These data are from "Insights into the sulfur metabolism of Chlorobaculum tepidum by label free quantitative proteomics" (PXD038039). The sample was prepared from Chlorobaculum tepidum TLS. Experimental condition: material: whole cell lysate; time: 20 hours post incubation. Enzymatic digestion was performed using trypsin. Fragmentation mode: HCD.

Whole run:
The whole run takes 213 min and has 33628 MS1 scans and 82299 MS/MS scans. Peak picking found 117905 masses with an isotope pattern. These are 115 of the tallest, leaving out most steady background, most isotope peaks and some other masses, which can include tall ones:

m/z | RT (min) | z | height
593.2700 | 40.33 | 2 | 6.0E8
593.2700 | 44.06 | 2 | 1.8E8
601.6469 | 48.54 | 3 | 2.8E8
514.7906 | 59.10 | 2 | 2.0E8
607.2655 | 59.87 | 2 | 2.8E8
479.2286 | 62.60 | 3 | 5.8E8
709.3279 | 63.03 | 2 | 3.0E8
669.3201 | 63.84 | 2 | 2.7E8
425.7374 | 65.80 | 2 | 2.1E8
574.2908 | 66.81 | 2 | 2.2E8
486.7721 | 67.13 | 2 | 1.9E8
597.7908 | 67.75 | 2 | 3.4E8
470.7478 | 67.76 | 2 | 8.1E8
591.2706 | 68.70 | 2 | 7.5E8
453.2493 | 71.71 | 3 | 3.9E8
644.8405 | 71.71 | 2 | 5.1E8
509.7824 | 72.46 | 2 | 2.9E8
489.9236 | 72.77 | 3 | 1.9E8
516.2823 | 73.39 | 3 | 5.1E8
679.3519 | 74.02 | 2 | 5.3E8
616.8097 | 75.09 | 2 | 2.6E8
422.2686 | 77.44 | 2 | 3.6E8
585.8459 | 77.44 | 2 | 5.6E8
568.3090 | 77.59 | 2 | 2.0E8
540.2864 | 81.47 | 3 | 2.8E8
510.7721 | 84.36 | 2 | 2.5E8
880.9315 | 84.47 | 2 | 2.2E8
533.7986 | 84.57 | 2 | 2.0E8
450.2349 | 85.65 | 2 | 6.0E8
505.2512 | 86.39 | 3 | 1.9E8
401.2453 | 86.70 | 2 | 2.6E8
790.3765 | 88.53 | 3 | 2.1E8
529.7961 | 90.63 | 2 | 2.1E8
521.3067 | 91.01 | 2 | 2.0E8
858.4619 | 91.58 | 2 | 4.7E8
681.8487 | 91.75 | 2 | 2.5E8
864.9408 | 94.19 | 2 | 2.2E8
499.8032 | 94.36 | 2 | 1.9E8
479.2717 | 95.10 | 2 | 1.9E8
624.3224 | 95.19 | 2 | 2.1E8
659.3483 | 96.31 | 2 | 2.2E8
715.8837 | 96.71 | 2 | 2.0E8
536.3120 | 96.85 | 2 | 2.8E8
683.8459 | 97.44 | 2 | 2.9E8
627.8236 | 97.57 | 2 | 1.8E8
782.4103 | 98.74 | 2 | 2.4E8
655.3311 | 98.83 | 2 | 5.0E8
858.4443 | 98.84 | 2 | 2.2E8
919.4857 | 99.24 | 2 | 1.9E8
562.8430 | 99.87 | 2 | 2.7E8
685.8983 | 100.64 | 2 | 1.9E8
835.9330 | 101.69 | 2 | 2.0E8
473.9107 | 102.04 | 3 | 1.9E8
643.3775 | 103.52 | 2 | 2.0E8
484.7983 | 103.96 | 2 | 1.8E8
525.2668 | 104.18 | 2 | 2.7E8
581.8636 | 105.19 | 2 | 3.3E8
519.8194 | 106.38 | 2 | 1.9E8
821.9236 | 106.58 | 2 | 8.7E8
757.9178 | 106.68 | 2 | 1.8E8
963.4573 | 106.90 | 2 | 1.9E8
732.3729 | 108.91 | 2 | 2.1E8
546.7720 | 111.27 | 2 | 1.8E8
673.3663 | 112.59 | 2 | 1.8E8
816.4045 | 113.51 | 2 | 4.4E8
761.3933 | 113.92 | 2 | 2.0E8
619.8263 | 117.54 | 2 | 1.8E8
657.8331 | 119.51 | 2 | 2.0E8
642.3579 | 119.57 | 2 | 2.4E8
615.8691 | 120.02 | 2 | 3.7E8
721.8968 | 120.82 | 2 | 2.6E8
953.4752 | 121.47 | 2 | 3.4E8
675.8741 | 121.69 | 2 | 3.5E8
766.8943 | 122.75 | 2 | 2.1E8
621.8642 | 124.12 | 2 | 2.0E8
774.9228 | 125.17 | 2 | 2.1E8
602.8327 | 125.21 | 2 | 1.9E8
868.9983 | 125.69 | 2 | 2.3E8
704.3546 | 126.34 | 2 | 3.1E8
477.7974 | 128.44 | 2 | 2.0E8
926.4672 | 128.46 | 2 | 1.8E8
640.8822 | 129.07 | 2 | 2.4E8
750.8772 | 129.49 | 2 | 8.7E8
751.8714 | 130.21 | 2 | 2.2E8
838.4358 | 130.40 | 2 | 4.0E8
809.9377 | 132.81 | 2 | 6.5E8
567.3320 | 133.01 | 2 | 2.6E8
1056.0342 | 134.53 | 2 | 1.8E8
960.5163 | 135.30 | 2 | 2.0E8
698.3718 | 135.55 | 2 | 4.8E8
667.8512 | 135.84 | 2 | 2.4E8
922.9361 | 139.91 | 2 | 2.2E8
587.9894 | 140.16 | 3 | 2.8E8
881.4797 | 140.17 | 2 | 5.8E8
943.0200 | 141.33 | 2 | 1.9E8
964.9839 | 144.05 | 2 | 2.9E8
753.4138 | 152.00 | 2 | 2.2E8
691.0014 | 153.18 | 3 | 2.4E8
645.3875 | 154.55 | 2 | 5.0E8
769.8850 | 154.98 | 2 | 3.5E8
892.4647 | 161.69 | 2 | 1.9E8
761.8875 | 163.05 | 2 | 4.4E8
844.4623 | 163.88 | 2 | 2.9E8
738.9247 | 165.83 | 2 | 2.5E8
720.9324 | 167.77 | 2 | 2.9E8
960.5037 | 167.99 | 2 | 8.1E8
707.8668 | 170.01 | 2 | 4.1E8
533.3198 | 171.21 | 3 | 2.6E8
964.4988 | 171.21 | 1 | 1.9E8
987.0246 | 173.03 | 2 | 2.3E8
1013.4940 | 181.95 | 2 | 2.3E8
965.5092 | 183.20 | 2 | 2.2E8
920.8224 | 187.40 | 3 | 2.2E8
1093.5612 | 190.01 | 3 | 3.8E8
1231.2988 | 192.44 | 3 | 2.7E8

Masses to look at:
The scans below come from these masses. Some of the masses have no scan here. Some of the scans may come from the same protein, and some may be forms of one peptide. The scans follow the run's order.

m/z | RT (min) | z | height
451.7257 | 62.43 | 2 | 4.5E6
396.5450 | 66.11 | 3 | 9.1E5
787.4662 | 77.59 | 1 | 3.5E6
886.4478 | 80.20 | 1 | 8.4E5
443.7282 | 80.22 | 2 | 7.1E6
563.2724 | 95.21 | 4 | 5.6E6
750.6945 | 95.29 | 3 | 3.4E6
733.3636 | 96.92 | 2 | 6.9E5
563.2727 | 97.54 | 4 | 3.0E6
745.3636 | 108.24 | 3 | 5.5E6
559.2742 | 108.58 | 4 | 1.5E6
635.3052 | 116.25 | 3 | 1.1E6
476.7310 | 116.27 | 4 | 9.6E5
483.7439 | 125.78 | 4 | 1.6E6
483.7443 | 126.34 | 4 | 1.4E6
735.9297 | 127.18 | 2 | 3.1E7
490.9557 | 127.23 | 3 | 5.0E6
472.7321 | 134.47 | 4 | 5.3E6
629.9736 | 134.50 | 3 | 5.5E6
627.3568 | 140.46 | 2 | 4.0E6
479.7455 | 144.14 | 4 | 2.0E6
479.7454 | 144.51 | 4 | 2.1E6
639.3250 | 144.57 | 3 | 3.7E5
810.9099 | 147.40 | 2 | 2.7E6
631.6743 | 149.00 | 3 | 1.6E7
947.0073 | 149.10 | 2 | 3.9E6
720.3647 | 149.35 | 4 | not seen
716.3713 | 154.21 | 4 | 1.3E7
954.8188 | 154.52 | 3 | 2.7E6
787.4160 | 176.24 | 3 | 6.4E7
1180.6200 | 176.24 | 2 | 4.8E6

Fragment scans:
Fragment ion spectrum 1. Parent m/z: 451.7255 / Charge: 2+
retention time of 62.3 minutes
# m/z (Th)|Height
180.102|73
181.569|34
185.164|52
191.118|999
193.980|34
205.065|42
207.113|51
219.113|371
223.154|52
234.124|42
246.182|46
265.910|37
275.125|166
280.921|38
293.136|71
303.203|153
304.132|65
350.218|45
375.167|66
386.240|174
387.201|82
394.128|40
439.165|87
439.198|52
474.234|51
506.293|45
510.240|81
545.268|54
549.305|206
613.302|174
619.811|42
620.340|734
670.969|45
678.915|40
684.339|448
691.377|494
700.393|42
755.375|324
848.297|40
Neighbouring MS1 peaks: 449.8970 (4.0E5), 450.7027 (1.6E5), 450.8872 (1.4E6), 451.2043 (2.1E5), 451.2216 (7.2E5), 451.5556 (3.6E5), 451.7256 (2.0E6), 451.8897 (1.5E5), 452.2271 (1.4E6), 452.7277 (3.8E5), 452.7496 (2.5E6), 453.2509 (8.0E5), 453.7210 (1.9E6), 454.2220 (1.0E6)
Peak identities:
- 246.18: y2
- 303.20: y3
- 613.30: y5
- 684.34: y6
- 755.38: y7
- 219.11: b2
- 386.24: y4-CH4SO
- 549.31: y5-CH4SO
- 620.34: y6-CH4SO
- 691.38: y7-CH4SO
- 191.12: a2
- 205.07: int M[+15.9949]G
- 304.13: int M[+15.9949]GV
- 439.17: int AYM[+15.9949]G
Peptide call: FAAYM[+15.9949]GVK
Estimated confidence: firm
Protein: DegT/DnrJ/EryC1/StrS family protein (CT1151, Q8KDA3)

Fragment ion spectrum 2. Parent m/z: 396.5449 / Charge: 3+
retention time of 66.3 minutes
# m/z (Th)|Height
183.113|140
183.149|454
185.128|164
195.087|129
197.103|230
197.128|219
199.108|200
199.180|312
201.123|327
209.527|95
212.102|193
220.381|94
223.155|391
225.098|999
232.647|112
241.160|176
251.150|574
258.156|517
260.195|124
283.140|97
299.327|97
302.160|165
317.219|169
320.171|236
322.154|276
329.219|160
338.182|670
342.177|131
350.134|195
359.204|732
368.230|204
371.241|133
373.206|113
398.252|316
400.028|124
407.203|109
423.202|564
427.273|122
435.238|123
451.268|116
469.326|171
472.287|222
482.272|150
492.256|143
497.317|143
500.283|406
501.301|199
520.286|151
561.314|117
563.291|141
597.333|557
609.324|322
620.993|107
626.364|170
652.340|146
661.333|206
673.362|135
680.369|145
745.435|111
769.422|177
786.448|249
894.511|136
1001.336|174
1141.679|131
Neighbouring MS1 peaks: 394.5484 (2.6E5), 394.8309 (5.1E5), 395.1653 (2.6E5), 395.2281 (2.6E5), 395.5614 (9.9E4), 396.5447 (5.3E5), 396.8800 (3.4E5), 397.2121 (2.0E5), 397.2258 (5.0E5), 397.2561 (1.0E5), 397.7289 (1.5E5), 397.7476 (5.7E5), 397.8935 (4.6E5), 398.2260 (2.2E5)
Peak identities:
- 322.15: y2
- 423.20: y3
- 212.10: y3++
- 201.12: b2
- 338.18: b3
- 451.27: b4
- 652.34: b6
- 258.16: y2-CH4SO
- 359.20: y3-CH4SO
- 472.29: y4-CH4SO
- 673.36: y6-CH4SO
- 786.45: y7-CH4SO
- 183.11: b2-H2O
- 320.17: b3-H2O
- 520.29: b5-H2O
Peptide call: ISHLSNLTM[+15.9949]R
Estimated confidence: firm
Protein: DegT/DnrJ/EryC1/StrS family protein (CT1151, Q8KDA3)

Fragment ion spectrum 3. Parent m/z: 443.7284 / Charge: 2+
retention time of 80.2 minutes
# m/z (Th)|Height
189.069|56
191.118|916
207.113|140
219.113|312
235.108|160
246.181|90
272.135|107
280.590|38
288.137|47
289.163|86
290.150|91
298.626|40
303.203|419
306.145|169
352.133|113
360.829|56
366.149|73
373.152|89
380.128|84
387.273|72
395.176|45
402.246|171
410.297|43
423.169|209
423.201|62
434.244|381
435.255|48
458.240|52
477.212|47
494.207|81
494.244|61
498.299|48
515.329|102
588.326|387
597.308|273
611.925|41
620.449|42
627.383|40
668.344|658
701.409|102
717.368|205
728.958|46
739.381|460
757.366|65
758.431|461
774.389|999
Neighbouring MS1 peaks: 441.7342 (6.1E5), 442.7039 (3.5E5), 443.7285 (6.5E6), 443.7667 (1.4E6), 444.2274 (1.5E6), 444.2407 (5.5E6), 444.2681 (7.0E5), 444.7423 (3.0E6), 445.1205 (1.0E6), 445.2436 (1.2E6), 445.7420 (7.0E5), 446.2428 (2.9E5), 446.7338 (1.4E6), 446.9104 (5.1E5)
Relative to scan 1, this peptide measures about 15.99 Da lighter. The peaks in common include scan 1's b2, y2 and y3. Shifted by that mass: scan 1's y5 to 597.31, y6 to 668.34, y7 to 739.38.
Peak identities:
- 246.18: y2
- 303.20: y3
- 434.24: y4
- 597.31: y5
- 668.34: y6
- 739.38: y7
- 219.11: b2
- 290.15: b3
- 191.12: a2
- 189.07: int MG
- 207.11: int AY-CO
- 235.11: int AY
- 288.14: int MGV
- 306.15: int AAY
- 352.13: int YMG
- 366.15: int AYM
- 423.17: int AYMG
Peptide call: FAAYMGVK
Estimated confidence: firm
Protein: DegT/DnrJ/EryC1/StrS family protein (CT1151, Q8KDA3)
Probable co-eluting peptide: IGEWINR (2+, m/z 444.24): y2 289.16, y3 402.25, y4 588.33, y5 717.37, y6 774.39

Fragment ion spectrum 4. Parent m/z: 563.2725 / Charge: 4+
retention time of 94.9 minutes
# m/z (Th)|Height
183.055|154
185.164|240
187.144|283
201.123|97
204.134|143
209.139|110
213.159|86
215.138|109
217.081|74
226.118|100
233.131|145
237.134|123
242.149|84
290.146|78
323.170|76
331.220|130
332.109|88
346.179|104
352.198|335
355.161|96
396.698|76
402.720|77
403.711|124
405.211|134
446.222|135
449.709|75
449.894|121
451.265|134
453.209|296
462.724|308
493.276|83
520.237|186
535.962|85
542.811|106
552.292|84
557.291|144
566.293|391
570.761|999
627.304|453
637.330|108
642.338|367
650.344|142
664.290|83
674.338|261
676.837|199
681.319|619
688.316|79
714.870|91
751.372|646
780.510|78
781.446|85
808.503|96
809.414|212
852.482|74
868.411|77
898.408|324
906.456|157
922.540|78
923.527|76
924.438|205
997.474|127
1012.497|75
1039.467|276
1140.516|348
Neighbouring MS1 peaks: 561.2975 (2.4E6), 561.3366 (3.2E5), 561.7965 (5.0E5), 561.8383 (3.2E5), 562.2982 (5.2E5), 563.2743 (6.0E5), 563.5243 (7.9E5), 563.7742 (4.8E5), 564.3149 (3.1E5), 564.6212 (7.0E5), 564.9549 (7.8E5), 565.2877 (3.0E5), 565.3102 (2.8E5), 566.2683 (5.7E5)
Peak identities:
- 290.15: y2
- 453.21: y3
- 566.29: y4
- 681.32: y5
- 809.41: y6
- 405.21: y6++
- 924.44: y7
- 462.72: y7++
- 1039.47: y8
- 520.24: y8++
- 1140.52: y9
- 570.76: y9++
- 627.30: y10++
- 676.84: y11++
- 215.14: b2
- 352.20: b3
- 451.27: b4
- 637.33: b6
- 751.37: b8
- 898.41: b9
- 449.71: b9++
- 997.47: b10
- 664.29: y5-NH3
- 396.70: y6-NH3++
- 187.14: a2
- 185.16: int VI-CO
- 209.14: int HV-CO
- 213.16: int VI
- 217.08: int TD
- 237.13: int HV
- 332.11: int TDD
Peptide call: TLHVGEGGM[+15.9949]VITDDKDIYDR
Estimated confidence: firm
Protein: DegT/DnrJ/EryC1/StrS family protein (CT1151, Q8KDA3)

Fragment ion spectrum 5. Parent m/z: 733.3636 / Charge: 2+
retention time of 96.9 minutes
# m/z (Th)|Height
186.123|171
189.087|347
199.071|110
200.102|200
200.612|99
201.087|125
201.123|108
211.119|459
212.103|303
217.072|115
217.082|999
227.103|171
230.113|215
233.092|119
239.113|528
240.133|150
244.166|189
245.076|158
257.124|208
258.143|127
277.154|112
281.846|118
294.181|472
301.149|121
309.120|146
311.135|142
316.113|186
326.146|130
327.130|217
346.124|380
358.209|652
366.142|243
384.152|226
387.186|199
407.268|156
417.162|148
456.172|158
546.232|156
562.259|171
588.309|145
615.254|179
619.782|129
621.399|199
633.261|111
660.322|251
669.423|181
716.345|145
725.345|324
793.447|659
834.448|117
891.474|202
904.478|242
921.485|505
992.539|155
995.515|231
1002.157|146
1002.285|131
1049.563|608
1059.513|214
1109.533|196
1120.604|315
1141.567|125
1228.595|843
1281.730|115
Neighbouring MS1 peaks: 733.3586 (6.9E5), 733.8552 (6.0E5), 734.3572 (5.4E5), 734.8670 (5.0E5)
Peak identities:
- 294.18: y2
- 407.27: y3
- 621.40: y5
- 793.45: y7
- 992.54: y9
- 1049.56: y10
- 1120.60: y11
- 217.08: b2
- 346.12: b3
- 417.16: b4
- 277.15: y2-NH3
- 904.48: y8-NH3
- 199.07: b2-H2O
- 456.17: b5-H2O
- 189.09: a2
- 200.10: int AGA
- 257.12: int GAQ
- 316.11: int DEA
- 387.19: int GDTL
Peptide call: TDEAGAQGDTLIFK
Estimated confidence: firm
Protein: DegT/DnrJ/EryC1/StrS family protein (CT1151, Q8KDA3)

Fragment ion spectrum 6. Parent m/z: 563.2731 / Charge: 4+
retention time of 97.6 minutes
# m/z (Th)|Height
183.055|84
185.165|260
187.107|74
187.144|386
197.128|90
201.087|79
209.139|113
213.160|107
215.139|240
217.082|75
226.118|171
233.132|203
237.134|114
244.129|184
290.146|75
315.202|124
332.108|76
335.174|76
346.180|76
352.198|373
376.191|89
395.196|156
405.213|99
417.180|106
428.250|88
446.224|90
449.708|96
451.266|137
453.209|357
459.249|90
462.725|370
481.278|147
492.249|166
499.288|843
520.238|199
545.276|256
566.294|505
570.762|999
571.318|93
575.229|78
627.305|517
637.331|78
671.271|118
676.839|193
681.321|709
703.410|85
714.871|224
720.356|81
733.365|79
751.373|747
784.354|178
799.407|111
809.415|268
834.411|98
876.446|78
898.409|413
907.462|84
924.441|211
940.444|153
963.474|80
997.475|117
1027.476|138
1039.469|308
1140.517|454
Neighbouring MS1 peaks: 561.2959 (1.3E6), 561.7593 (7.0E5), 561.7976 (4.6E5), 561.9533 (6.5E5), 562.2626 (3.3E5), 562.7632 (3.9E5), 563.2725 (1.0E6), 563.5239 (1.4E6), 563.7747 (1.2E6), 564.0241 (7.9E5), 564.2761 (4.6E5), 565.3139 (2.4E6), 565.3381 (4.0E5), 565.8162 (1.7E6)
Same precursor as scan 4, but 3 min later. The peaks in common include scan 4's y7, y7++, y8, y8++, y9, y9++, y10++ and y11++.
Peak identities:
- 290.15: y2
- 453.21: y3
- 566.29: y4
- 681.32: y5
- 809.42: y6
- 405.21: y6++
- 924.44: y7
- 462.73: y7++
- 1039.47: y8
- 520.24: y8++
- 1140.52: y9
- 570.76: y9++
- 627.31: y10++
- 676.84: y11++
- 215.14: b2
- 352.20: b3
- 451.27: b4
- 637.33: b6
- 751.37: b8
- 376.19: b8++
- 898.41: b9
- 449.71: b9++
- 997.48: b10
- 197.13: b2-H2O
- 733.37: b8-H2O
- 834.41: b9-CH4SO
- 187.14: a2
- 185.17: int VI-CO
- 209.14: int HV-CO
- 213.16: int VI
- 217.08: int TD
- 237.13: int HV
- 244.13: int DK
- 332.11: int TDD
Peptide call: TLHVGEGGM[+15.9949]VITDDKDIYDR
Estimated confidence: firm
Protein: DegT/DnrJ/EryC1/StrS family protein (CT1151, Q8KDA3)

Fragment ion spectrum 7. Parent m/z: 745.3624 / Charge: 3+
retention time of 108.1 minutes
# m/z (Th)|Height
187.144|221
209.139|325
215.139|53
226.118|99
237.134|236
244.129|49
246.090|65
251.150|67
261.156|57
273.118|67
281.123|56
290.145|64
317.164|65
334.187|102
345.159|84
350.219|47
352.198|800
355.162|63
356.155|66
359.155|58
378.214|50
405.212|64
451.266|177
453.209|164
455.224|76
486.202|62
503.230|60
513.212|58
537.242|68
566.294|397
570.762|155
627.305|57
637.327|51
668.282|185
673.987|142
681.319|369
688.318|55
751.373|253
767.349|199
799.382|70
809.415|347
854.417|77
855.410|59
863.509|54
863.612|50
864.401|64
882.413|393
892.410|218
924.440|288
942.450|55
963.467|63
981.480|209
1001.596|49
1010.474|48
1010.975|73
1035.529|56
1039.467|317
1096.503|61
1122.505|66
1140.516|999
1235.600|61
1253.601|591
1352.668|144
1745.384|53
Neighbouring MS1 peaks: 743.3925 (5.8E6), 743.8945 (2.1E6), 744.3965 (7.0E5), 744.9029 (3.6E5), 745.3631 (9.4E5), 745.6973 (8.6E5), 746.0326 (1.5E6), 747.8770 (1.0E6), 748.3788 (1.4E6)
Compared with scan 4, this peptide measures about 16.00 Da lighter. Recurring here: scan 4's y5, y6, y6++, y7, y8, y9, y9++ and y10++. Moved by the same mass: that scan's b9 to 882.41, b10 to 981.48.
Peak identities:
- 290.15: y2
- 453.21: y3
- 566.29: y4
- 681.32: y5
- 809.42: y6
- 405.21: y6++
- 924.44: y7
- 1039.47: y8
- 1140.52: y9
- 570.76: y9++
- 1253.60: y10
- 627.31: y10++
- 1352.67: y11
- 799.38: y14++
- 892.41: y16++
- 1010.47: y18++
- 673.99: y18+++
- 215.14: b2
- 352.20: b3
- 451.27: b4
- 637.33: b6
- 751.37: b8
- 882.41: b9
- 981.48: b10
- 273.12: y2-NH3
- 1122.51: y9-H2O
- 1235.60: y10-H2O
- 334.19: b3-H2O
- 864.40: b9-H2O
- 963.47: b10-H2O
- 187.14: a2
- 854.42: a9
- 209.14: int HV-CO
- 237.13: int HV
- 244.13: int DK
- 246.09: int GGM
- 251.15: int LH
- 345.16: int GGMV
- 350.22: int LHV
- 359.16: int DDK
- 1010.98: y18++ isotope
Peptide call: TLHVGEGGMVITDDKDIYDR
Estimated confidence: firm
Protein: DegT/DnrJ/EryC1/StrS family protein (CT1151, Q8KDA3)

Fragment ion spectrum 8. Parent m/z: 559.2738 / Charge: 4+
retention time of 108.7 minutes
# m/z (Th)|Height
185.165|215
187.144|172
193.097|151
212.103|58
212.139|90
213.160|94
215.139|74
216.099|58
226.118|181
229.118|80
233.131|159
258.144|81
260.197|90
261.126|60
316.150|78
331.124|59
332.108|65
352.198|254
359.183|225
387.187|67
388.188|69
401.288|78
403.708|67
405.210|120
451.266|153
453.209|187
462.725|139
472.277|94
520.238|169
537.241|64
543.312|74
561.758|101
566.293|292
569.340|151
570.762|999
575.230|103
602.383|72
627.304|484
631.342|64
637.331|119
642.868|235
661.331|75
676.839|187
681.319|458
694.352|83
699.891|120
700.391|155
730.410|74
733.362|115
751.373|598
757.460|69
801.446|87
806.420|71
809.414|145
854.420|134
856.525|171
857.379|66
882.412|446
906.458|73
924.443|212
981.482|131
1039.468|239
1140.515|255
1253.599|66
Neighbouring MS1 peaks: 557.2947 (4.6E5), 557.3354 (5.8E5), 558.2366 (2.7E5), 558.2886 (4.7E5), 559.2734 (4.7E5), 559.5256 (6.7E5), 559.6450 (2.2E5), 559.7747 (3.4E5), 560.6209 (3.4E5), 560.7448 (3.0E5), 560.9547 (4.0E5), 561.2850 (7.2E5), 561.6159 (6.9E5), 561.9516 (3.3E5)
The same neutral mass as scan 7, in a different charge state. Shared peaks include that scan's y6, y6++, y7, y8, y9, y9++, y10 and y10++.
Peak identities:
- 453.21: y3
- 566.29: y4
- 681.32: y5
- 809.41: y6
- 405.21: y6++
- 924.44: y7
- 462.73: y7++
- 1039.47: y8
- 520.24: y8++
- 1140.52: y9
- 570.76: y9++
- 1253.60: y10
- 627.30: y10++
- 676.84: y11++
- 215.14: b2
- 352.20: b3
- 451.27: b4
- 637.33: b6
- 694.35: b7
- 751.37: b8
- 882.41: b9
- 981.48: b10
- 561.76: y9-H2O++
- 733.36: b8-H2O
- 187.14: a2
- 854.42: a9
- 185.17: int VI-CO
- 213.16: int VI
- 229.12: int DI
- 332.11: int TDD
Peptide call: TLHVGEGGMVITDDKDIYDR
Estimated confidence: firm
Protein: DegT/DnrJ/EryC1/StrS family protein (CT1151, Q8KDA3)

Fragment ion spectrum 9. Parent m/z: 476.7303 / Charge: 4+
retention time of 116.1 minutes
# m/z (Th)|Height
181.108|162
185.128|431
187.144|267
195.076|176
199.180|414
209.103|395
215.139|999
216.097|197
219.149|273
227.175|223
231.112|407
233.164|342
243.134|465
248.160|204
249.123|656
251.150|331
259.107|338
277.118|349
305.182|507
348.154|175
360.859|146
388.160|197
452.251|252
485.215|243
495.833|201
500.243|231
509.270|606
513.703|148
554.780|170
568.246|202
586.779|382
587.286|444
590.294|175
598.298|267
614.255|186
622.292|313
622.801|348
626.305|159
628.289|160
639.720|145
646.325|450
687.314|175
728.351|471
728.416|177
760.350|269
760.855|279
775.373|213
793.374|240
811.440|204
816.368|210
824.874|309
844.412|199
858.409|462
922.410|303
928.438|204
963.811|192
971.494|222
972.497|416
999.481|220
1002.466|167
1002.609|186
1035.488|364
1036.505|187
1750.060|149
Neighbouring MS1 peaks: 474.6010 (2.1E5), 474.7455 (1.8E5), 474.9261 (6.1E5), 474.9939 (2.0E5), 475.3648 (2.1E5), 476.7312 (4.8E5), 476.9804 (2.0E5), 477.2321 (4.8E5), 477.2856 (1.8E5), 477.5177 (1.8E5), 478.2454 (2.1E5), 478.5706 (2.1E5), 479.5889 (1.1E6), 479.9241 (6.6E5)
Peak identities:
- 248.16: y2
- 305.18: y3
- 452.25: y4
- 509.27: y5
- 646.33: y6
- 775.37: y7
- 922.41: y8
- 1035.49: y9
- 586.78: y10++
- 622.29: y11++
- 760.35: y13++
- 824.87: y14++
- 858.41: y8-CH4SO
- 971.49: y9-CH4SO
- 554.78: y10-CH4SO++
- 590.29: y11-CH4SO++
- 728.35: y13-CH4SO++
- 816.37: y14-NH3++
- 348.15: int FEA
- 485.22: int FEAH
- 587.29: y10++ isotope
- 760.86: y13++ isotope
Peptide call: AALEFEAHLM[+15.9949]EHGFGTK
Estimated confidence: firm
Protein: DegT/DnrJ/EryC1/StrS family protein (CT1151, Q8KDA3)

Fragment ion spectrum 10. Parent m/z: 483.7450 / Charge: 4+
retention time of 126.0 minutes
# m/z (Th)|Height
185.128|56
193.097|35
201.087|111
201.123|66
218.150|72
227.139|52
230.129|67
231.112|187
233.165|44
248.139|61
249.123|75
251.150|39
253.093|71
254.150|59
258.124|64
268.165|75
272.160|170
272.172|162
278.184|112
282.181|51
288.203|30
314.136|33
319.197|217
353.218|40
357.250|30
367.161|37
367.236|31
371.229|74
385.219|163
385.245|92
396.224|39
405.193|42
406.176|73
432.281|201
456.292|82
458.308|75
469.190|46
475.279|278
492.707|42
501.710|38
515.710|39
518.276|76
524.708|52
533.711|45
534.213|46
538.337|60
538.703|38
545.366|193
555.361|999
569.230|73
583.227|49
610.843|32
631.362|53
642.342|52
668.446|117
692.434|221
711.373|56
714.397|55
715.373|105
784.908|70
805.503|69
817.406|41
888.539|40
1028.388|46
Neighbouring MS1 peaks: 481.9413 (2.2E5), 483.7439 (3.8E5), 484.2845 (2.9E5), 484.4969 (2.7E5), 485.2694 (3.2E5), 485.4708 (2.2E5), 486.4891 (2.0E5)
Peak identities:
- 288.20: y2
- 458.31: y4
- 555.36: y5
- 278.18: y5++
- 668.45: y6
- 805.50: y7
- 642.34: y11++
- 538.34: y5-NH3
- 888.54: y8-CH4SO
- 272.16: a3
- 268.17: int LPG
Peptide call: VAEFSDHGHM[+15.9949]HLPGLLR
Estimated confidence: good
Protein: DegT/DnrJ/EryC1/StrS family protein (CT1151, Q8KDA3)

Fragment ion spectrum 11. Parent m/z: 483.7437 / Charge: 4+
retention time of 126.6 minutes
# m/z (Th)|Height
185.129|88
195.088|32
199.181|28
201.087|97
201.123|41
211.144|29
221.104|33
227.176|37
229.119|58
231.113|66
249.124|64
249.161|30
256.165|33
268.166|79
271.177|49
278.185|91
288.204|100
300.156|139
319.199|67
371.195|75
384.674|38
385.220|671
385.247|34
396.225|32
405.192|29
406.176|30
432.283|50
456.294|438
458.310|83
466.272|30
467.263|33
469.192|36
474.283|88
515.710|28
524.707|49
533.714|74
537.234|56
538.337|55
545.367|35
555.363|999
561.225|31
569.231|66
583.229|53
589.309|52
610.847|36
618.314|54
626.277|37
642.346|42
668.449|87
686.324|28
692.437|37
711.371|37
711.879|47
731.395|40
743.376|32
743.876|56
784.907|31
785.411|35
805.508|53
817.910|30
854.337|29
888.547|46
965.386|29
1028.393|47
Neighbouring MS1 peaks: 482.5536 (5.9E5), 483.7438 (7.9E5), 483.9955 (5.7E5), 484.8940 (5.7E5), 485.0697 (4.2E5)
Same precursor as scan 10. The peaks in common include scan 10's y2, y4, y5, y5++, y6, y7 and y11++.
Peak identities:
- 288.20: y2
- 458.31: y4
- 555.36: y5
- 278.19: y5++
- 668.45: y6
- 805.51: y7
- 642.35: y11++
- 743.38: y13++
- 300.16: b3
- 271.18: y2-NH3
- 538.34: y5-NH3
- 888.55: y8-CH4SO
- 711.37: y13-CH4SO++
- 384.67: b7-H2O++
- 268.17: int LPG
- 711.88: y13-CH4SO++ isotope
- 743.88: y13++ isotope
Peptide call: VAEFSDHGHM[+15.9949]HLPGLLR
Estimated confidence: firm
Protein: DegT/DnrJ/EryC1/StrS family protein (CT1151, Q8KDA3)

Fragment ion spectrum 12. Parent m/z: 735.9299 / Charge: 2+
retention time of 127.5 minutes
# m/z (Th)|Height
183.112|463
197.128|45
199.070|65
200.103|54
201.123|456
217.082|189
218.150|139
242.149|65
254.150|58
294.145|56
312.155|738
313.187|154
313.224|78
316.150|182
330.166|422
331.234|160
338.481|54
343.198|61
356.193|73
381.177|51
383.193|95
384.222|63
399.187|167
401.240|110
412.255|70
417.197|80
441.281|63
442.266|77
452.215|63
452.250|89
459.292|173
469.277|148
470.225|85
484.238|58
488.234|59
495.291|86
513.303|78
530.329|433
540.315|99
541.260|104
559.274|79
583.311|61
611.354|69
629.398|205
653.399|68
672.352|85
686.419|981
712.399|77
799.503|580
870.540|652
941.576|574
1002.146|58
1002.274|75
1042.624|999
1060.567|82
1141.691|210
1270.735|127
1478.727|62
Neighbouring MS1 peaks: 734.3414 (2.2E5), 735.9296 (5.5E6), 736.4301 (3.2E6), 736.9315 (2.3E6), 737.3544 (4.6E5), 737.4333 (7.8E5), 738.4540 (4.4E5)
Peak identities:
- 218.15: y2
- 331.23: y3
- 459.29: y4
- 530.33: y5
- 629.40: y6
- 686.42: y7
- 799.50: y8
- 870.54: y9
- 941.58: y10
- 1042.62: y11
- 1141.69: y12
- 1270.74: y13
- 201.12: b2
- 330.17: b3
- 672.35: b7
- 313.22: y3-H2O
- 441.28: y4-H2O
- 442.27: y4-NH3
- 513.30: y5-NH3
- 183.11: b2-H2O
- 312.16: b3-H2O
- 583.31: b6-H2O
- 199.07: int SE-H2O
- 200.10: int AQ
- 217.08: int SE
- 242.15: int QL
- 313.19: int AQL
- 316.15: int SEV
- 343.20: int VTAA
- 356.19: int GVAQ
- 384.22: int AQLA
- 412.26: int VAQL
- 417.20: int SEVT
Peptide call: LSEVTAAIGVAQLAK
Estimated confidence: firm
Protein: DegT/DnrJ/EryC1/StrS family protein (CT1151, Q8KDA3)

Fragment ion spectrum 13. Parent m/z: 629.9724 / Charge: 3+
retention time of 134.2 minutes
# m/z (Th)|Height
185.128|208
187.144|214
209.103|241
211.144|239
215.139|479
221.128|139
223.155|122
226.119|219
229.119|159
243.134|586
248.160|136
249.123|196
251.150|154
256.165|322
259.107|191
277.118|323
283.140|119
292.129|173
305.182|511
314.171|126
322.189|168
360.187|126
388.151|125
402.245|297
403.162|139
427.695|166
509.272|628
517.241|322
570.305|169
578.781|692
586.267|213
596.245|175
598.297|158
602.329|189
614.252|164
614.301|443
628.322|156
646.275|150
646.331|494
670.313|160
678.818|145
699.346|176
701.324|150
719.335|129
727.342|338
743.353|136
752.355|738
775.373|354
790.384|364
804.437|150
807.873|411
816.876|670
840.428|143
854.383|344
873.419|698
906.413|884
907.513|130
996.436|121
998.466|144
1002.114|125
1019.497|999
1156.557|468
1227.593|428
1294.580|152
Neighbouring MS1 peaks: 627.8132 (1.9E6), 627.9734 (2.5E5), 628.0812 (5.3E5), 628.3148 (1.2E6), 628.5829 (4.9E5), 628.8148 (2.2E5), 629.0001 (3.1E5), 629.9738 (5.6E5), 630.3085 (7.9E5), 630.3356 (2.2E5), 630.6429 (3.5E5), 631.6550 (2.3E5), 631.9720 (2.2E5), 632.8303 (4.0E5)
Compared with scan 9, this peptide measures about 16.00 Da lighter. Recurring here: that scan's y2, y3, y5, y6 and y7. Moved by the same mass, divided by the ion's charge: that scan's y8 to 906.41, y9 to 1019.50, y10++ to 578.78, y11++ to 614.30, y13++ to 752.36.
Peak identities:
- 248.16: y2
- 305.18: y3
- 509.27: y5
- 646.33: y6
- 775.37: y7
- 906.41: y8
- 1019.50: y9
- 1156.56: y10
- 578.78: y10++
- 1227.59: y11
- 614.30: y11++
- 678.82: y12++
- 752.36: y13++
- 816.88: y14++
- 873.42: y15++
- 256.17: b3
- 628.32: y6-H2O
- 670.31: y12-NH3++
- 743.35: y13-H2O++
- 807.87: y14-H2O++
- 185.13: int AL
- 209.10: int AH
- 215.14: int LE-CO
- 223.16: int HL-CO
- 243.13: int LE
- 249.12: int EF-CO
- 251.15: int HL
- 259.11: int EF-H2O
- 277.12: int EF
- 314.17: int ALE
- 322.19: int AHL
Peptide call: AALEFEAHLMEHGFGTK
Estimated confidence: firm
Protein: DegT/DnrJ/EryC1/StrS family protein (CT1151, Q8KDA3)

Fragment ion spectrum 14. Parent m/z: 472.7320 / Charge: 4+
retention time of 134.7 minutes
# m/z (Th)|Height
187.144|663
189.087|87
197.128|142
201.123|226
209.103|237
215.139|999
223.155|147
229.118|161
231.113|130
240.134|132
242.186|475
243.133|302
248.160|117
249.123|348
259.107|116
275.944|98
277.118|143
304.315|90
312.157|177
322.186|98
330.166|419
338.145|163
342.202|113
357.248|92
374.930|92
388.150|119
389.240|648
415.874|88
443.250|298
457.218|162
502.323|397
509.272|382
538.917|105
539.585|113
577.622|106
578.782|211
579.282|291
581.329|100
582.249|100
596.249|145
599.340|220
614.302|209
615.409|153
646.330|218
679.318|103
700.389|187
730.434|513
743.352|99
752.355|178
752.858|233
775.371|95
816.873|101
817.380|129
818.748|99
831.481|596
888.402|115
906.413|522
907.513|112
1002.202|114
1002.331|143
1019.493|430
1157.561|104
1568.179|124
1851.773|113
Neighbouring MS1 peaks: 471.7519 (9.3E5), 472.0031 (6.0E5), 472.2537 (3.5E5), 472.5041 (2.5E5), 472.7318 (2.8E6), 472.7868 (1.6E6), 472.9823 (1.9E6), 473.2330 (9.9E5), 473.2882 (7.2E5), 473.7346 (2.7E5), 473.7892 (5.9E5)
The same neutral mass as scan 13, in a different charge state. The peaks in common include that scan's y6, y7, y8, y9, y10++, y11++, y13++ and y14++.
Peak identities:
- 248.16: y2
- 509.27: y5
- 646.33: y6
- 775.37: y7
- 906.41: y8
- 1019.49: y9
- 578.78: y10++
- 614.30: y11++
- 752.36: y13++
- 816.87: y14++
- 888.40: y8-H2O
- 743.35: y13-H2O++
- 579.28: y10++ isotope
- 752.86: y13++ isotope
- 817.38: y14++ isotope
Peptide call: AALEFEAHLMEHGFGTK
Estimated confidence: firm
Protein: DegT/DnrJ/EryC1/StrS family protein (CT1151, Q8KDA3)
Probable co-eluting peptide: ITDILKEL (2+, m/z 472.79): b2 215.14, b3 330.17, y3 389.24, b4 443.25, y4 502.32, y5 615.41, y6 730.43, y7 831.48

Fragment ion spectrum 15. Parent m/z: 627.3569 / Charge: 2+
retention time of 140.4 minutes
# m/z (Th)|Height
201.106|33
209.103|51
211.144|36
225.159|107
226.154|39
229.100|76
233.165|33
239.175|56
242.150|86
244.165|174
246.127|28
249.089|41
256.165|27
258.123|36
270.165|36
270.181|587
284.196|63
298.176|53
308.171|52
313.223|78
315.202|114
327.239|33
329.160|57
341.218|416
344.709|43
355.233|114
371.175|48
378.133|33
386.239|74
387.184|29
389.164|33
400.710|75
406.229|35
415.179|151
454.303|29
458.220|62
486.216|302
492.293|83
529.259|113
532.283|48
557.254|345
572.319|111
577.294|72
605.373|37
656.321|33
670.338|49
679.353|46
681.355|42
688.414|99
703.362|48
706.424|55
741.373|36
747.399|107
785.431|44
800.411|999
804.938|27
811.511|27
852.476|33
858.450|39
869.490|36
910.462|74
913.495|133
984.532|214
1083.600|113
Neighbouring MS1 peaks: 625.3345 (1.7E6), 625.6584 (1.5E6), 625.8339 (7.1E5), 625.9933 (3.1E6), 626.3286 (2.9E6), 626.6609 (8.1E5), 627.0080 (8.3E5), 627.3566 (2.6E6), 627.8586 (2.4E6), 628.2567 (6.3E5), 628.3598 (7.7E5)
Peak identities:
- 244.17: y2
- 315.20: y3
- 386.24: y4
- 572.32: y5
- 703.36: y6
- 800.41: y7
- 400.71: y7++
- 913.50: y8
- 984.53: y9
- 1083.60: y10
- 270.18: b3
- 341.22: b4
- 454.30: b5
- 226.15: y2-H2O
- 298.18: y3-NH3
- 313.22: a4
- 201.11: int PM-CO
- 211.14: int IP
- 229.10: int PM
- 258.12: int WA
- 284.20: int VAI
- 329.16: int WAA
- 389.16: int MWA
- 415.18: int PMW
- 486.22: int PMWA
- 557.25: int PMWAA
Peptide call: AVVAIPMWAAPK
Estimated confidence: firm
Protein: DegT/DnrJ/EryC1/StrS family protein (CT1151, Q8KDA3)
Probable co-eluting peptide: HAVIALTYVYGIGNTSAK (3+, m/z 626.68): b2 209.10, b3 308.17, y4 406.23, b5 492.29, y6 577.29, b6 605.37, b7 706.42, y8 747.40, b8 869.49, y9 910.46

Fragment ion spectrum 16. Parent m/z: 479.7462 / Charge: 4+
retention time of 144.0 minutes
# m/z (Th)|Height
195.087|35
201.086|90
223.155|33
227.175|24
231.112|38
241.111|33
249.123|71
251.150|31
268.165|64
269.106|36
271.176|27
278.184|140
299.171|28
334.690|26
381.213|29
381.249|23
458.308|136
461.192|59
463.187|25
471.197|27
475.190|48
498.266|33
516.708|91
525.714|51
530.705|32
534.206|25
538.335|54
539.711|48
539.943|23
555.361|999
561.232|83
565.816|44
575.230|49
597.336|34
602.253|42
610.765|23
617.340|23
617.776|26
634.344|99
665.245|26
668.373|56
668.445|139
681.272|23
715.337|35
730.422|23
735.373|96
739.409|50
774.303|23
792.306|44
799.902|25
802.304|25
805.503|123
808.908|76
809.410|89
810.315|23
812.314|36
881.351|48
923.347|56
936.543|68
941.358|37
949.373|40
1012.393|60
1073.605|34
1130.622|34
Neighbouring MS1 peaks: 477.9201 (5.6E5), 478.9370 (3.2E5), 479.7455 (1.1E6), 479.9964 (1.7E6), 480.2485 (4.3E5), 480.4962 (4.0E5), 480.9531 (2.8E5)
Against scan 11, the neutral mass is about 15.99 Da lighter. Recurring here: that scan's y4, y5, y5++, y6 and y7. Moved by the same mass, divided by the ion's charge: scan 11's y11++ to 634.34, y13++ to 735.37.
Peak identities:
- 458.31: y4
- 555.36: y5
- 278.18: y5++
- 668.45: y6
- 805.50: y7
- 936.54: y8
- 1073.61: y9
- 1130.62: y10
- 565.82: y10++
- 634.34: y11++
- 735.37: y13++
- 808.91: y14++
- 271.18: y2-NH3
- 538.34: y5-NH3
- 799.90: y14-H2O++
- 195.09: int HG
- 201.09: int AE
- 223.16: int HL-CO
- 227.18: int LL
- 241.11: int HM-CO
- 251.15: int HL
- 268.17: int LPG
- 269.11: int HM
- 381.25: int LPGL
- 463.19: int HGHM
- 809.41: y14++ isotope
Peptide call: VAEFSDHGHMHLPGLLR
Estimated confidence: firm
Protein: DegT/DnrJ/EryC1/StrS family protein (CT1151, Q8KDA3)

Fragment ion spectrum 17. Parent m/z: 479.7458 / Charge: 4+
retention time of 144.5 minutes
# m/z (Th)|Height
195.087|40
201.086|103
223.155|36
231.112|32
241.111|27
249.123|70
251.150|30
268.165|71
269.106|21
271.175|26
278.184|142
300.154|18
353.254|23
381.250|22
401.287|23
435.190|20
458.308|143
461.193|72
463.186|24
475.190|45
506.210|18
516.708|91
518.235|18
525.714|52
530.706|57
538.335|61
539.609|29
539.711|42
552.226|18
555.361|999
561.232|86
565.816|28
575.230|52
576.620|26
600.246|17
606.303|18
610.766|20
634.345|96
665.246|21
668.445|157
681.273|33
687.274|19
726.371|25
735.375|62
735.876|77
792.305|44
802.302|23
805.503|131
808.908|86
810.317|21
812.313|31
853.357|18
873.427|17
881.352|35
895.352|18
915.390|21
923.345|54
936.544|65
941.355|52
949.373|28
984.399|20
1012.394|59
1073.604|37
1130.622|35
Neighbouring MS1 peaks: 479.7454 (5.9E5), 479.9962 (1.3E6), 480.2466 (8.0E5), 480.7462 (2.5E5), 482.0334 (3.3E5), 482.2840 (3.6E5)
The same precursor as scan 16. Recurring here: scan 16's y7, y8, y9, y10, y10++, y11++, y13++ and y14++.
Peak identities:
- 401.29: y3
- 458.31: y4
- 555.36: y5
- 278.18: y5++
- 668.45: y6
- 805.50: y7
- 936.54: y8
- 1073.60: y9
- 1130.62: y10
- 565.82: y10++
- 634.35: y11++
- 735.38: y13++
- 808.91: y14++
- 539.61: y14+++
- 873.43: y15++
- 606.30: y16+++
- 300.15: b3
- 271.18: y2-NH3
- 538.34: y5-NH3
- 726.37: y13-H2O++
- 195.09: int HG
- 201.09: int AE
- 223.16: int HL-CO
- 241.11: int HM-CO
- 251.15: int HL
- 268.17: int LPG
- 269.11: int HM
- 381.25: int LPGL
- 435.19: int AEFS
- 463.19: int HGHM
- 735.88: y13++ isotope
Peptide call: VAEFSDHGHMHLPGLLR
Estimated confidence: firm
Protein: DegT/DnrJ/EryC1/StrS family protein (CT1151, Q8KDA3)

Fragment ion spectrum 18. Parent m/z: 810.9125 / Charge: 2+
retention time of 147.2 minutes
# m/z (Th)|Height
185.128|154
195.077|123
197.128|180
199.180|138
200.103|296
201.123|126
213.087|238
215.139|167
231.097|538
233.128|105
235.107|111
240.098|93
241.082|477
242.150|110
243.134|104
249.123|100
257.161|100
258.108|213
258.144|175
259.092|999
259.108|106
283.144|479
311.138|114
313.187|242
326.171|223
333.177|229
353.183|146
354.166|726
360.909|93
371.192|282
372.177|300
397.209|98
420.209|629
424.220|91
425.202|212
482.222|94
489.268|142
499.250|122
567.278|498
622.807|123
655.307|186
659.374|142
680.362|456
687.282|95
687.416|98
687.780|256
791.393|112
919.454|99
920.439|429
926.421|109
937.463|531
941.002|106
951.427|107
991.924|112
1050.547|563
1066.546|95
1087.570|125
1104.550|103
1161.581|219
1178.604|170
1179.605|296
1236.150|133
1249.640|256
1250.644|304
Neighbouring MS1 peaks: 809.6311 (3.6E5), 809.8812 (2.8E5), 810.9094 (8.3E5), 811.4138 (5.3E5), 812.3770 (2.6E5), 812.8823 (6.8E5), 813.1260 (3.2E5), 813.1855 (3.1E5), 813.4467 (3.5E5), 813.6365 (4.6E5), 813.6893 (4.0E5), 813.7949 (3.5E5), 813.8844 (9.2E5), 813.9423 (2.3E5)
Peak identities:
- 333.18: y3
- 420.21: y4
- 567.28: y5
- 680.36: y6
- 937.46: y8
- 1050.55: y9
- 1178.60: y10
- 1249.64: y11
- 259.09: b2
- 372.18: b3
- 258.14: y2-H2O
- 791.39: y7-H2O
- 919.45: y8-H2O
- 920.44: y8-NH3
- 1161.58: y10-NH3
- 241.08: b2-H2O
- 354.17: b3-H2O
- 425.20: b4-H2O
- 231.10: a2
- 185.13: int LA
- 200.10: int AQ
- 215.14: int EL-CO
- 235.11: int FS
- 240.10: int QE-H2O
- 242.15: int QI
- 243.13: int EL
- 258.11: int QE
- 313.19: int LAQ
- 353.18: int IQE-H2O
- 371.19: int IQE
- 499.25: int QIQE
- 1250.64: y11 isotope
Peptide call: EELAQIQELFSGEK
Estimated confidence: firm
Protein: DegT/DnrJ/EryC1/StrS family protein (CT1151, Q8KDA3)

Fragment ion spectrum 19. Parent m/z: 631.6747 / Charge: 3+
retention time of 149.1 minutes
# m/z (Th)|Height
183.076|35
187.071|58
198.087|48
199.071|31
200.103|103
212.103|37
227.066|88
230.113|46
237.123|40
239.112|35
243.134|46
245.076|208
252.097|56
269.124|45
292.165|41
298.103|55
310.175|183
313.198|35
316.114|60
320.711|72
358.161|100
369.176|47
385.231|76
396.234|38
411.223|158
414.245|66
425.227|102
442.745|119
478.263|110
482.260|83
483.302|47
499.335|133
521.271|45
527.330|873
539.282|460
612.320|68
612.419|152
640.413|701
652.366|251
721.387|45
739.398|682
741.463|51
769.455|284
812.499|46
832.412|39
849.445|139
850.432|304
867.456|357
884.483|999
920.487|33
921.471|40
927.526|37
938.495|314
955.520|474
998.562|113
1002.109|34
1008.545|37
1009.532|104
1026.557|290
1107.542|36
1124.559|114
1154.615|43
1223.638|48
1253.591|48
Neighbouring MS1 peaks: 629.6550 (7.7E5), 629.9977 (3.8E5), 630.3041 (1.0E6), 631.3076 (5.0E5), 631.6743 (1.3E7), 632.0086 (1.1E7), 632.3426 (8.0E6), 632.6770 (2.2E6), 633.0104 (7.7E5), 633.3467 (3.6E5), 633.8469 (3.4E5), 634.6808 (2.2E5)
Peak identities:
- 310.18: y2
- 411.22: y3
- 482.26: y4
- 539.28: y5
- 652.37: y6
- 739.40: y7
- 867.46: y8
- 938.50: y9
- 1009.53: y10
- 1124.56: y11
- 1253.59: y12
- 313.20: b3
- 414.25: b4
- 527.33: b5
- 640.41: b6
- 320.71: b6++
- 769.46: b7
- 385.23: b7++
- 884.48: b8
- 442.75: b8++
- 955.52: b9
- 478.26: b9++
- 1026.56: b10
- 1154.62: b11
- 292.17: y2-H2O
- 521.27: y5-H2O
- 721.39: y7-H2O
- 849.45: y8-H2O
- 850.43: y8-NH3
- 425.23: y8-H2O++
- 920.49: y9-H2O
- 921.47: y9-NH3
- 396.23: b4-H2O
- 1008.55: b10-H2O
- 1223.64: b12-H2O
- 612.32: b12-H2O++
- 499.34: a5
- 612.42: a6
- 741.46: a7
- 927.53: a9
- 998.56: a10
- 187.07: int DA
- 200.10: int AQ
- 212.10: int GAT-H2O
- 227.07: int ED-H2O
- 230.11: int GAT
- 243.13: int IE
- 245.08: int ED
- 298.10: int EDA-H2O
- 316.11: int EDA
- 358.16: int IED
Peptide call: RGVTLIEDAAQSLGATYK
Estimated confidence: firm
Protein: DegT/DnrJ/EryC1/StrS family protein (CT1151, Q8KDA3)

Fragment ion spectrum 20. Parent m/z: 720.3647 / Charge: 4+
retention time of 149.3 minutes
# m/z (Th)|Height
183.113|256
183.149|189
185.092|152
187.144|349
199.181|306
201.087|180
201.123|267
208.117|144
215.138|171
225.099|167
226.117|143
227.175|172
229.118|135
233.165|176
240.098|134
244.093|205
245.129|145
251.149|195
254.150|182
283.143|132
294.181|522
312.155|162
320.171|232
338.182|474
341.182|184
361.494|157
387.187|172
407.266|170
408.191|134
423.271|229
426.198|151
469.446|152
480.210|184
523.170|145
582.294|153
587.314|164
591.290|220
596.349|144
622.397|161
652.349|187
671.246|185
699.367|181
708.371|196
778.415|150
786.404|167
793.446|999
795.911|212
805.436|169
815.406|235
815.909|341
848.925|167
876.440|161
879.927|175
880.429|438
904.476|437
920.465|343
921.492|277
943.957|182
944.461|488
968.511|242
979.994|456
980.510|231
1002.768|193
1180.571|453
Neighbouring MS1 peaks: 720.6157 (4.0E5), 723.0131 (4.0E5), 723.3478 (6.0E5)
Relative to scan 5, this peptide measures about 1412.72 Da heavier. Shared peaks include that scan's y2, y3 and y7.
Peak identities:
- 294.18: y2
- 407.27: y3
- 793.45: y7
- 201.12: b2
- 338.18: b3
- 815.41: b14++
- 879.93: b15++
- 943.96: b17++
- 904.48: y8-NH3
- 183.11: b2-H2O
- 320.17: b3-H2O
- 387.19: int GDTL
- 815.91: b14++ isotope
Peptide call: ISHLSNLTM[+15.9949]RPFTDEAGAQGDTLIFK
Estimated confidence: good
Protein: DegT/DnrJ/EryC1/StrS family protein (CT1151, Q8KDA3)

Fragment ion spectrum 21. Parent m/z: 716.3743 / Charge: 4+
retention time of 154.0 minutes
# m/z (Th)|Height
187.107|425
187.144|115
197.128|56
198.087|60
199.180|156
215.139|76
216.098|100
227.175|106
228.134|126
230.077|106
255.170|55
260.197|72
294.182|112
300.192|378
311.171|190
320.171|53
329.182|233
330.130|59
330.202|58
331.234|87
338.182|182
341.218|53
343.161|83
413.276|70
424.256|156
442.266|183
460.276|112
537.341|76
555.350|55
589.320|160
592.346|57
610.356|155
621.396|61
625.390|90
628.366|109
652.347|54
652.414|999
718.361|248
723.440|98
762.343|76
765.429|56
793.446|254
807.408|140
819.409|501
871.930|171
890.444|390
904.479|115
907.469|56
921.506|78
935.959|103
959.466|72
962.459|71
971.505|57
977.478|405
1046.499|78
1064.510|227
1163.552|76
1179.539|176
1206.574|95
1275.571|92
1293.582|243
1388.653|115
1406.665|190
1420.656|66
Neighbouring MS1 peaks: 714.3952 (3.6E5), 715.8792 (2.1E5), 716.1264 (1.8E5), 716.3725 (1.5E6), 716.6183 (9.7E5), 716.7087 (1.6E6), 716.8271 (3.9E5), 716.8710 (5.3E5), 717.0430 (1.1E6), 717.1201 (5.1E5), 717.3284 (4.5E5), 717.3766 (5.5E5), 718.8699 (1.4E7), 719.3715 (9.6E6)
Compared with scan 20, this peptide measures about 15.96 Da lighter. The peaks in common include that scan's b3, y2 and y7. Shifted by that mass, divided by the ion's charge: that scan's b14++ to 807.41, b15++ to 871.93, b17++ to 935.96.
Peak identities:
- 294.18: y2
- 621.40: y5
- 793.45: y7
- 921.51: y8
- 338.18: b3
- 652.35: b6
- 765.43: b7
- 807.41: b14++
- 871.93: b15++
- 935.96: b17++
- 819.41: b23+++
- 904.48: y8-NH3
- 320.17: b3-H2O
- 1163.55: b22-NH3++
- 311.17: int NLT-H2O
- 329.18: int NLT
Peptide call: ISHLSNLTMRPFTDEAGAQGDTLIFK
Estimated confidence: good
Protein: DegT/DnrJ/EryC1/StrS family protein (CT1151, Q8KDA3)

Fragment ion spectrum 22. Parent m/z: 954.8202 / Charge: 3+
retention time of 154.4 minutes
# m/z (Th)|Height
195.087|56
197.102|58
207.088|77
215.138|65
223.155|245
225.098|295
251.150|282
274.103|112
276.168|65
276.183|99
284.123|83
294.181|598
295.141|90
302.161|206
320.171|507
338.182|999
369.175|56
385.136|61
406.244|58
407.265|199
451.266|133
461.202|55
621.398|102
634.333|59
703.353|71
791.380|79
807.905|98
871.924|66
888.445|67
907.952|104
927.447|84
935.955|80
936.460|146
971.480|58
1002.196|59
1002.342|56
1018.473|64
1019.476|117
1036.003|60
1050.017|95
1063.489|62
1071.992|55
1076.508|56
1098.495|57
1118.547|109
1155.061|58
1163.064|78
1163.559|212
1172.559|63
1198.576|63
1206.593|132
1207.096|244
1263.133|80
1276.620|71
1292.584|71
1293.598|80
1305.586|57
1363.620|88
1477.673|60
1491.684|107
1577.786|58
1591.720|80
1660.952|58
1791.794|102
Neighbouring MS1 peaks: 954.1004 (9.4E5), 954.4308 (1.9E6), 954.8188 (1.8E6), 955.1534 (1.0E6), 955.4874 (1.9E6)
The same neutral mass as scan 21, in a different charge state and at about the same time. Shared peaks include that scan's b3, b15++, b17++, y2 and y5.
Peak identities:
- 294.18: y2
- 407.27: y3
- 621.40: y5
- 1163.06: y21++
- 1206.59: y22++
- 1263.13: y23++
- 338.18: b3
- 451.27: b4
- 871.92: b15++
- 935.96: b17++
- 971.48: b18++
- 276.17: y2-H2O
- 320.17: b3-H2O
- 634.33: b6-H2O
- 927.45: b17-NH3++
- 1163.56: b22-NH3++
- 1276.62: b24-NH3++
- 197.10: int SH-CO
- 207.09: int SH-H2O
- 215.14: int LT
- 223.16: int HL-CO
- 225.10: int SH
- 251.15: int HL
- 274.10: int GDT
- 461.20: int PFTD
- 936.46: b17++ isotope
- 1207.10: y22++ isotope
Peptide call: ISHLSNLTMRPFTDEAGAQGDTLIFK
Estimated confidence: good
Protein: DegT/DnrJ/EryC1/StrS family protein (CT1151, Q8KDA3)

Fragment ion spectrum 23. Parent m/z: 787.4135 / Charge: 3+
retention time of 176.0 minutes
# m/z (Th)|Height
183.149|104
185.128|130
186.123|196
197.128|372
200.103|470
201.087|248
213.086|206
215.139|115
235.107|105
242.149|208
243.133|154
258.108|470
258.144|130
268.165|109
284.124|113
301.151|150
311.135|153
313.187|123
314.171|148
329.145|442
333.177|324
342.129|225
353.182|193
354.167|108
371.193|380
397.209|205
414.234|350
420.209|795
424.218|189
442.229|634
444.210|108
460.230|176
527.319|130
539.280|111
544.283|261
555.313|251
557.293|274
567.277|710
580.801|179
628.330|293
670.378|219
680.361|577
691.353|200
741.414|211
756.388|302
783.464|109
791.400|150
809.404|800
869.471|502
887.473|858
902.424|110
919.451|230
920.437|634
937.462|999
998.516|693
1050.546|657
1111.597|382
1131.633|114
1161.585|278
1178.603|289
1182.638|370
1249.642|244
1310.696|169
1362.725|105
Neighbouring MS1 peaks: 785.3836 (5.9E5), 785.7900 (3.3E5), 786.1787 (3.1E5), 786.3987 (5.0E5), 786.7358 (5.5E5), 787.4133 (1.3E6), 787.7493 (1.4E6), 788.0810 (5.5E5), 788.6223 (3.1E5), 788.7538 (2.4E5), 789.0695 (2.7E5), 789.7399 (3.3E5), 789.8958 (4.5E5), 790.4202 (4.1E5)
Against scan 18, this peptide measures about 739.41 Da heavier. The peaks in common include that scan's y3, y4, y5, y6, y8, y9, y10 and y11. Moved by the same mass: scan 18's b2 to 998.52 (b10 here), b3 to 1111.60 (b11 here).
Peak identities:
- 333.18: y3
- 420.21: y4
- 567.28: y5
- 680.36: y6
- 809.40: y7
- 937.46: y8
- 1050.55: y9
- 1178.60: y10
- 1249.64: y11
- 1362.73: y12
- 200.10: b3
- 329.15: b4
- 442.23: b5
- 555.31: b6
- 869.47: b9
- 998.52: b10
- 1111.60: b11
- 1182.64: b12
- 1310.70: b13
- 258.14: y2-H2O
- 791.40: y7-H2O
- 919.45: y8-H2O
- 920.44: y8-NH3
- 460.23: y8-H2O++
- 1161.59: y10-NH3
- 580.80: y10-H2O++
- 311.14: b4-H2O
- 424.22: b5-H2O
- 301.15: a4
- 414.23: a5
- 527.32: a6
- 185.13: int LA
- 186.12: int GK
- 201.09: int AE
- 215.14: int EL-CO
- 235.11: int FS
- 242.15: int QI
- 243.13: int EL
- 258.11: int QE
- 313.19: int LAQ
- 314.17: int AEL
- 353.18: int IQE-H2O
- 371.19: int IQE
- 444.21: int GKEE
Peptide call: AGAELIGKEELAQIQELFSGEK
Estimated confidence: firm
Protein: DegT/DnrJ/EryC1/StrS family protein (CT1151, Q8KDA3)

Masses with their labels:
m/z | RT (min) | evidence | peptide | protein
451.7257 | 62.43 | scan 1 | FAAYM[+15.9949]GVK | DegT/DnrJ/EryC1/StrS family protein (Q8KDA3)
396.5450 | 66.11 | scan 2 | ISHLSNLTM[+15.9949]R | DegT/DnrJ/EryC1/StrS family protein (Q8KDA3)
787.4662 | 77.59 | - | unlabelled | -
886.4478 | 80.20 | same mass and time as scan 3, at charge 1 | FAAYMGVK | DegT/DnrJ/EryC1/StrS family protein (Q8KDA3)
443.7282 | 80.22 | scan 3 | FAAYMGVK | DegT/DnrJ/EryC1/StrS family protein (Q8KDA3)
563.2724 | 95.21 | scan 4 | TLHVGEGGM[+15.9949]VITDDKDIYDR | DegT/DnrJ/EryC1/StrS family protein (Q8KDA3)
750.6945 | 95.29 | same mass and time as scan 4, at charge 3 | TLHVGEGGM[+15.9949]VITDDKDIYDR | DegT/DnrJ/EryC1/StrS family protein (Q8KDA3)
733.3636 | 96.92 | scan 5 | TDEAGAQGDTLIFK | DegT/DnrJ/EryC1/StrS family protein (Q8KDA3)
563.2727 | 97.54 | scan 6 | TLHVGEGGM[+15.9949]VITDDKDIYDR | DegT/DnrJ/EryC1/StrS family protein (Q8KDA3)
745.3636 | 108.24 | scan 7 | TLHVGEGGMVITDDKDIYDR | DegT/DnrJ/EryC1/StrS family protein (Q8KDA3)
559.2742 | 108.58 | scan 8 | TLHVGEGGMVITDDKDIYDR | DegT/DnrJ/EryC1/StrS family protein (Q8KDA3)
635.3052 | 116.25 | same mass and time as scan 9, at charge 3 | AALEFEAHLM[+15.9949]EHGFGTK | DegT/DnrJ/EryC1/StrS family protein (Q8KDA3)
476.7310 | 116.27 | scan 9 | AALEFEAHLM[+15.9949]EHGFGTK | DegT/DnrJ/EryC1/StrS family protein (Q8KDA3)
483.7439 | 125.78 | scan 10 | VAEFSDHGHM[+15.9949]HLPGLLR | DegT/DnrJ/EryC1/StrS family protein (Q8KDA3)
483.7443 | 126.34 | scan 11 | VAEFSDHGHM[+15.9949]HLPGLLR | DegT/DnrJ/EryC1/StrS family protein (Q8KDA3)
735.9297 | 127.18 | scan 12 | LSEVTAAIGVAQLAK | DegT/DnrJ/EryC1/StrS family protein (Q8KDA3)
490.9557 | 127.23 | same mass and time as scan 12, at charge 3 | LSEVTAAIGVAQLAK | DegT/DnrJ/EryC1/StrS family protein (Q8KDA3)
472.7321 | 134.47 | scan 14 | AALEFEAHLMEHGFGTK | DegT/DnrJ/EryC1/StrS family protein (Q8KDA3)
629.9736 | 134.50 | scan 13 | AALEFEAHLMEHGFGTK | DegT/DnrJ/EryC1/StrS family protein (Q8KDA3)
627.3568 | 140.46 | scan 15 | AVVAIPMWAAPK | DegT/DnrJ/EryC1/StrS family protein (Q8KDA3)
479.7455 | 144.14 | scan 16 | VAEFSDHGHMHLPGLLR | DegT/DnrJ/EryC1/StrS family protein (Q8KDA3)
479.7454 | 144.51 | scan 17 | VAEFSDHGHMHLPGLLR | DegT/DnrJ/EryC1/StrS family protein (Q8KDA3)
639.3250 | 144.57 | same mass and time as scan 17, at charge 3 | VAEFSDHGHMHLPGLLR | DegT/DnrJ/EryC1/StrS family protein (Q8KDA3)
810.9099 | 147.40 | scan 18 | EELAQIQELFSGEK | DegT/DnrJ/EryC1/StrS family protein (Q8KDA3)
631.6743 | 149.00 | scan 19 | RGVTLIEDAAQSLGATYK | DegT/DnrJ/EryC1/StrS family protein (Q8KDA3)
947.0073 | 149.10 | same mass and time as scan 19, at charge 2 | RGVTLIEDAAQSLGATYK | DegT/DnrJ/EryC1/StrS family protein (Q8KDA3)
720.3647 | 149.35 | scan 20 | ISHLSNLTM[+15.9949]RPFTDEAGAQGDTLIFK | DegT/DnrJ/EryC1/StrS family protein (Q8KDA3)
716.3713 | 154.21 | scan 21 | ISHLSNLTMRPFTDEAGAQGDTLIFK | DegT/DnrJ/EryC1/StrS family protein (Q8KDA3)
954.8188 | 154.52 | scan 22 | ISHLSNLTMRPFTDEAGAQGDTLIFK | DegT/DnrJ/EryC1/StrS family protein (Q8KDA3)
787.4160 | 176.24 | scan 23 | AGAELIGKEELAQIQELFSGEK | DegT/DnrJ/EryC1/StrS family protein (Q8KDA3)
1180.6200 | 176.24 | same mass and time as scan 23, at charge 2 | AGAELIGKEELAQIQELFSGEK | DegT/DnrJ/EryC1/StrS family protein (Q8KDA3)

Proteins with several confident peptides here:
- Scans 1, 2, 3, 4, 5, 6, 7, 8, 9, 10, 11, 12, 13, 14, 15, 16, 17, 18, 19, 20, 21, 22 and 23: 12 peptides of DegT/DnrJ/EryC1/StrS family protein (CT1151, Q8KDA3). These scans cover residues 2-23, 43-50, 124-135, 146-163, 183-219, 233-247, 266-291 and 297-313 of its 385 residues.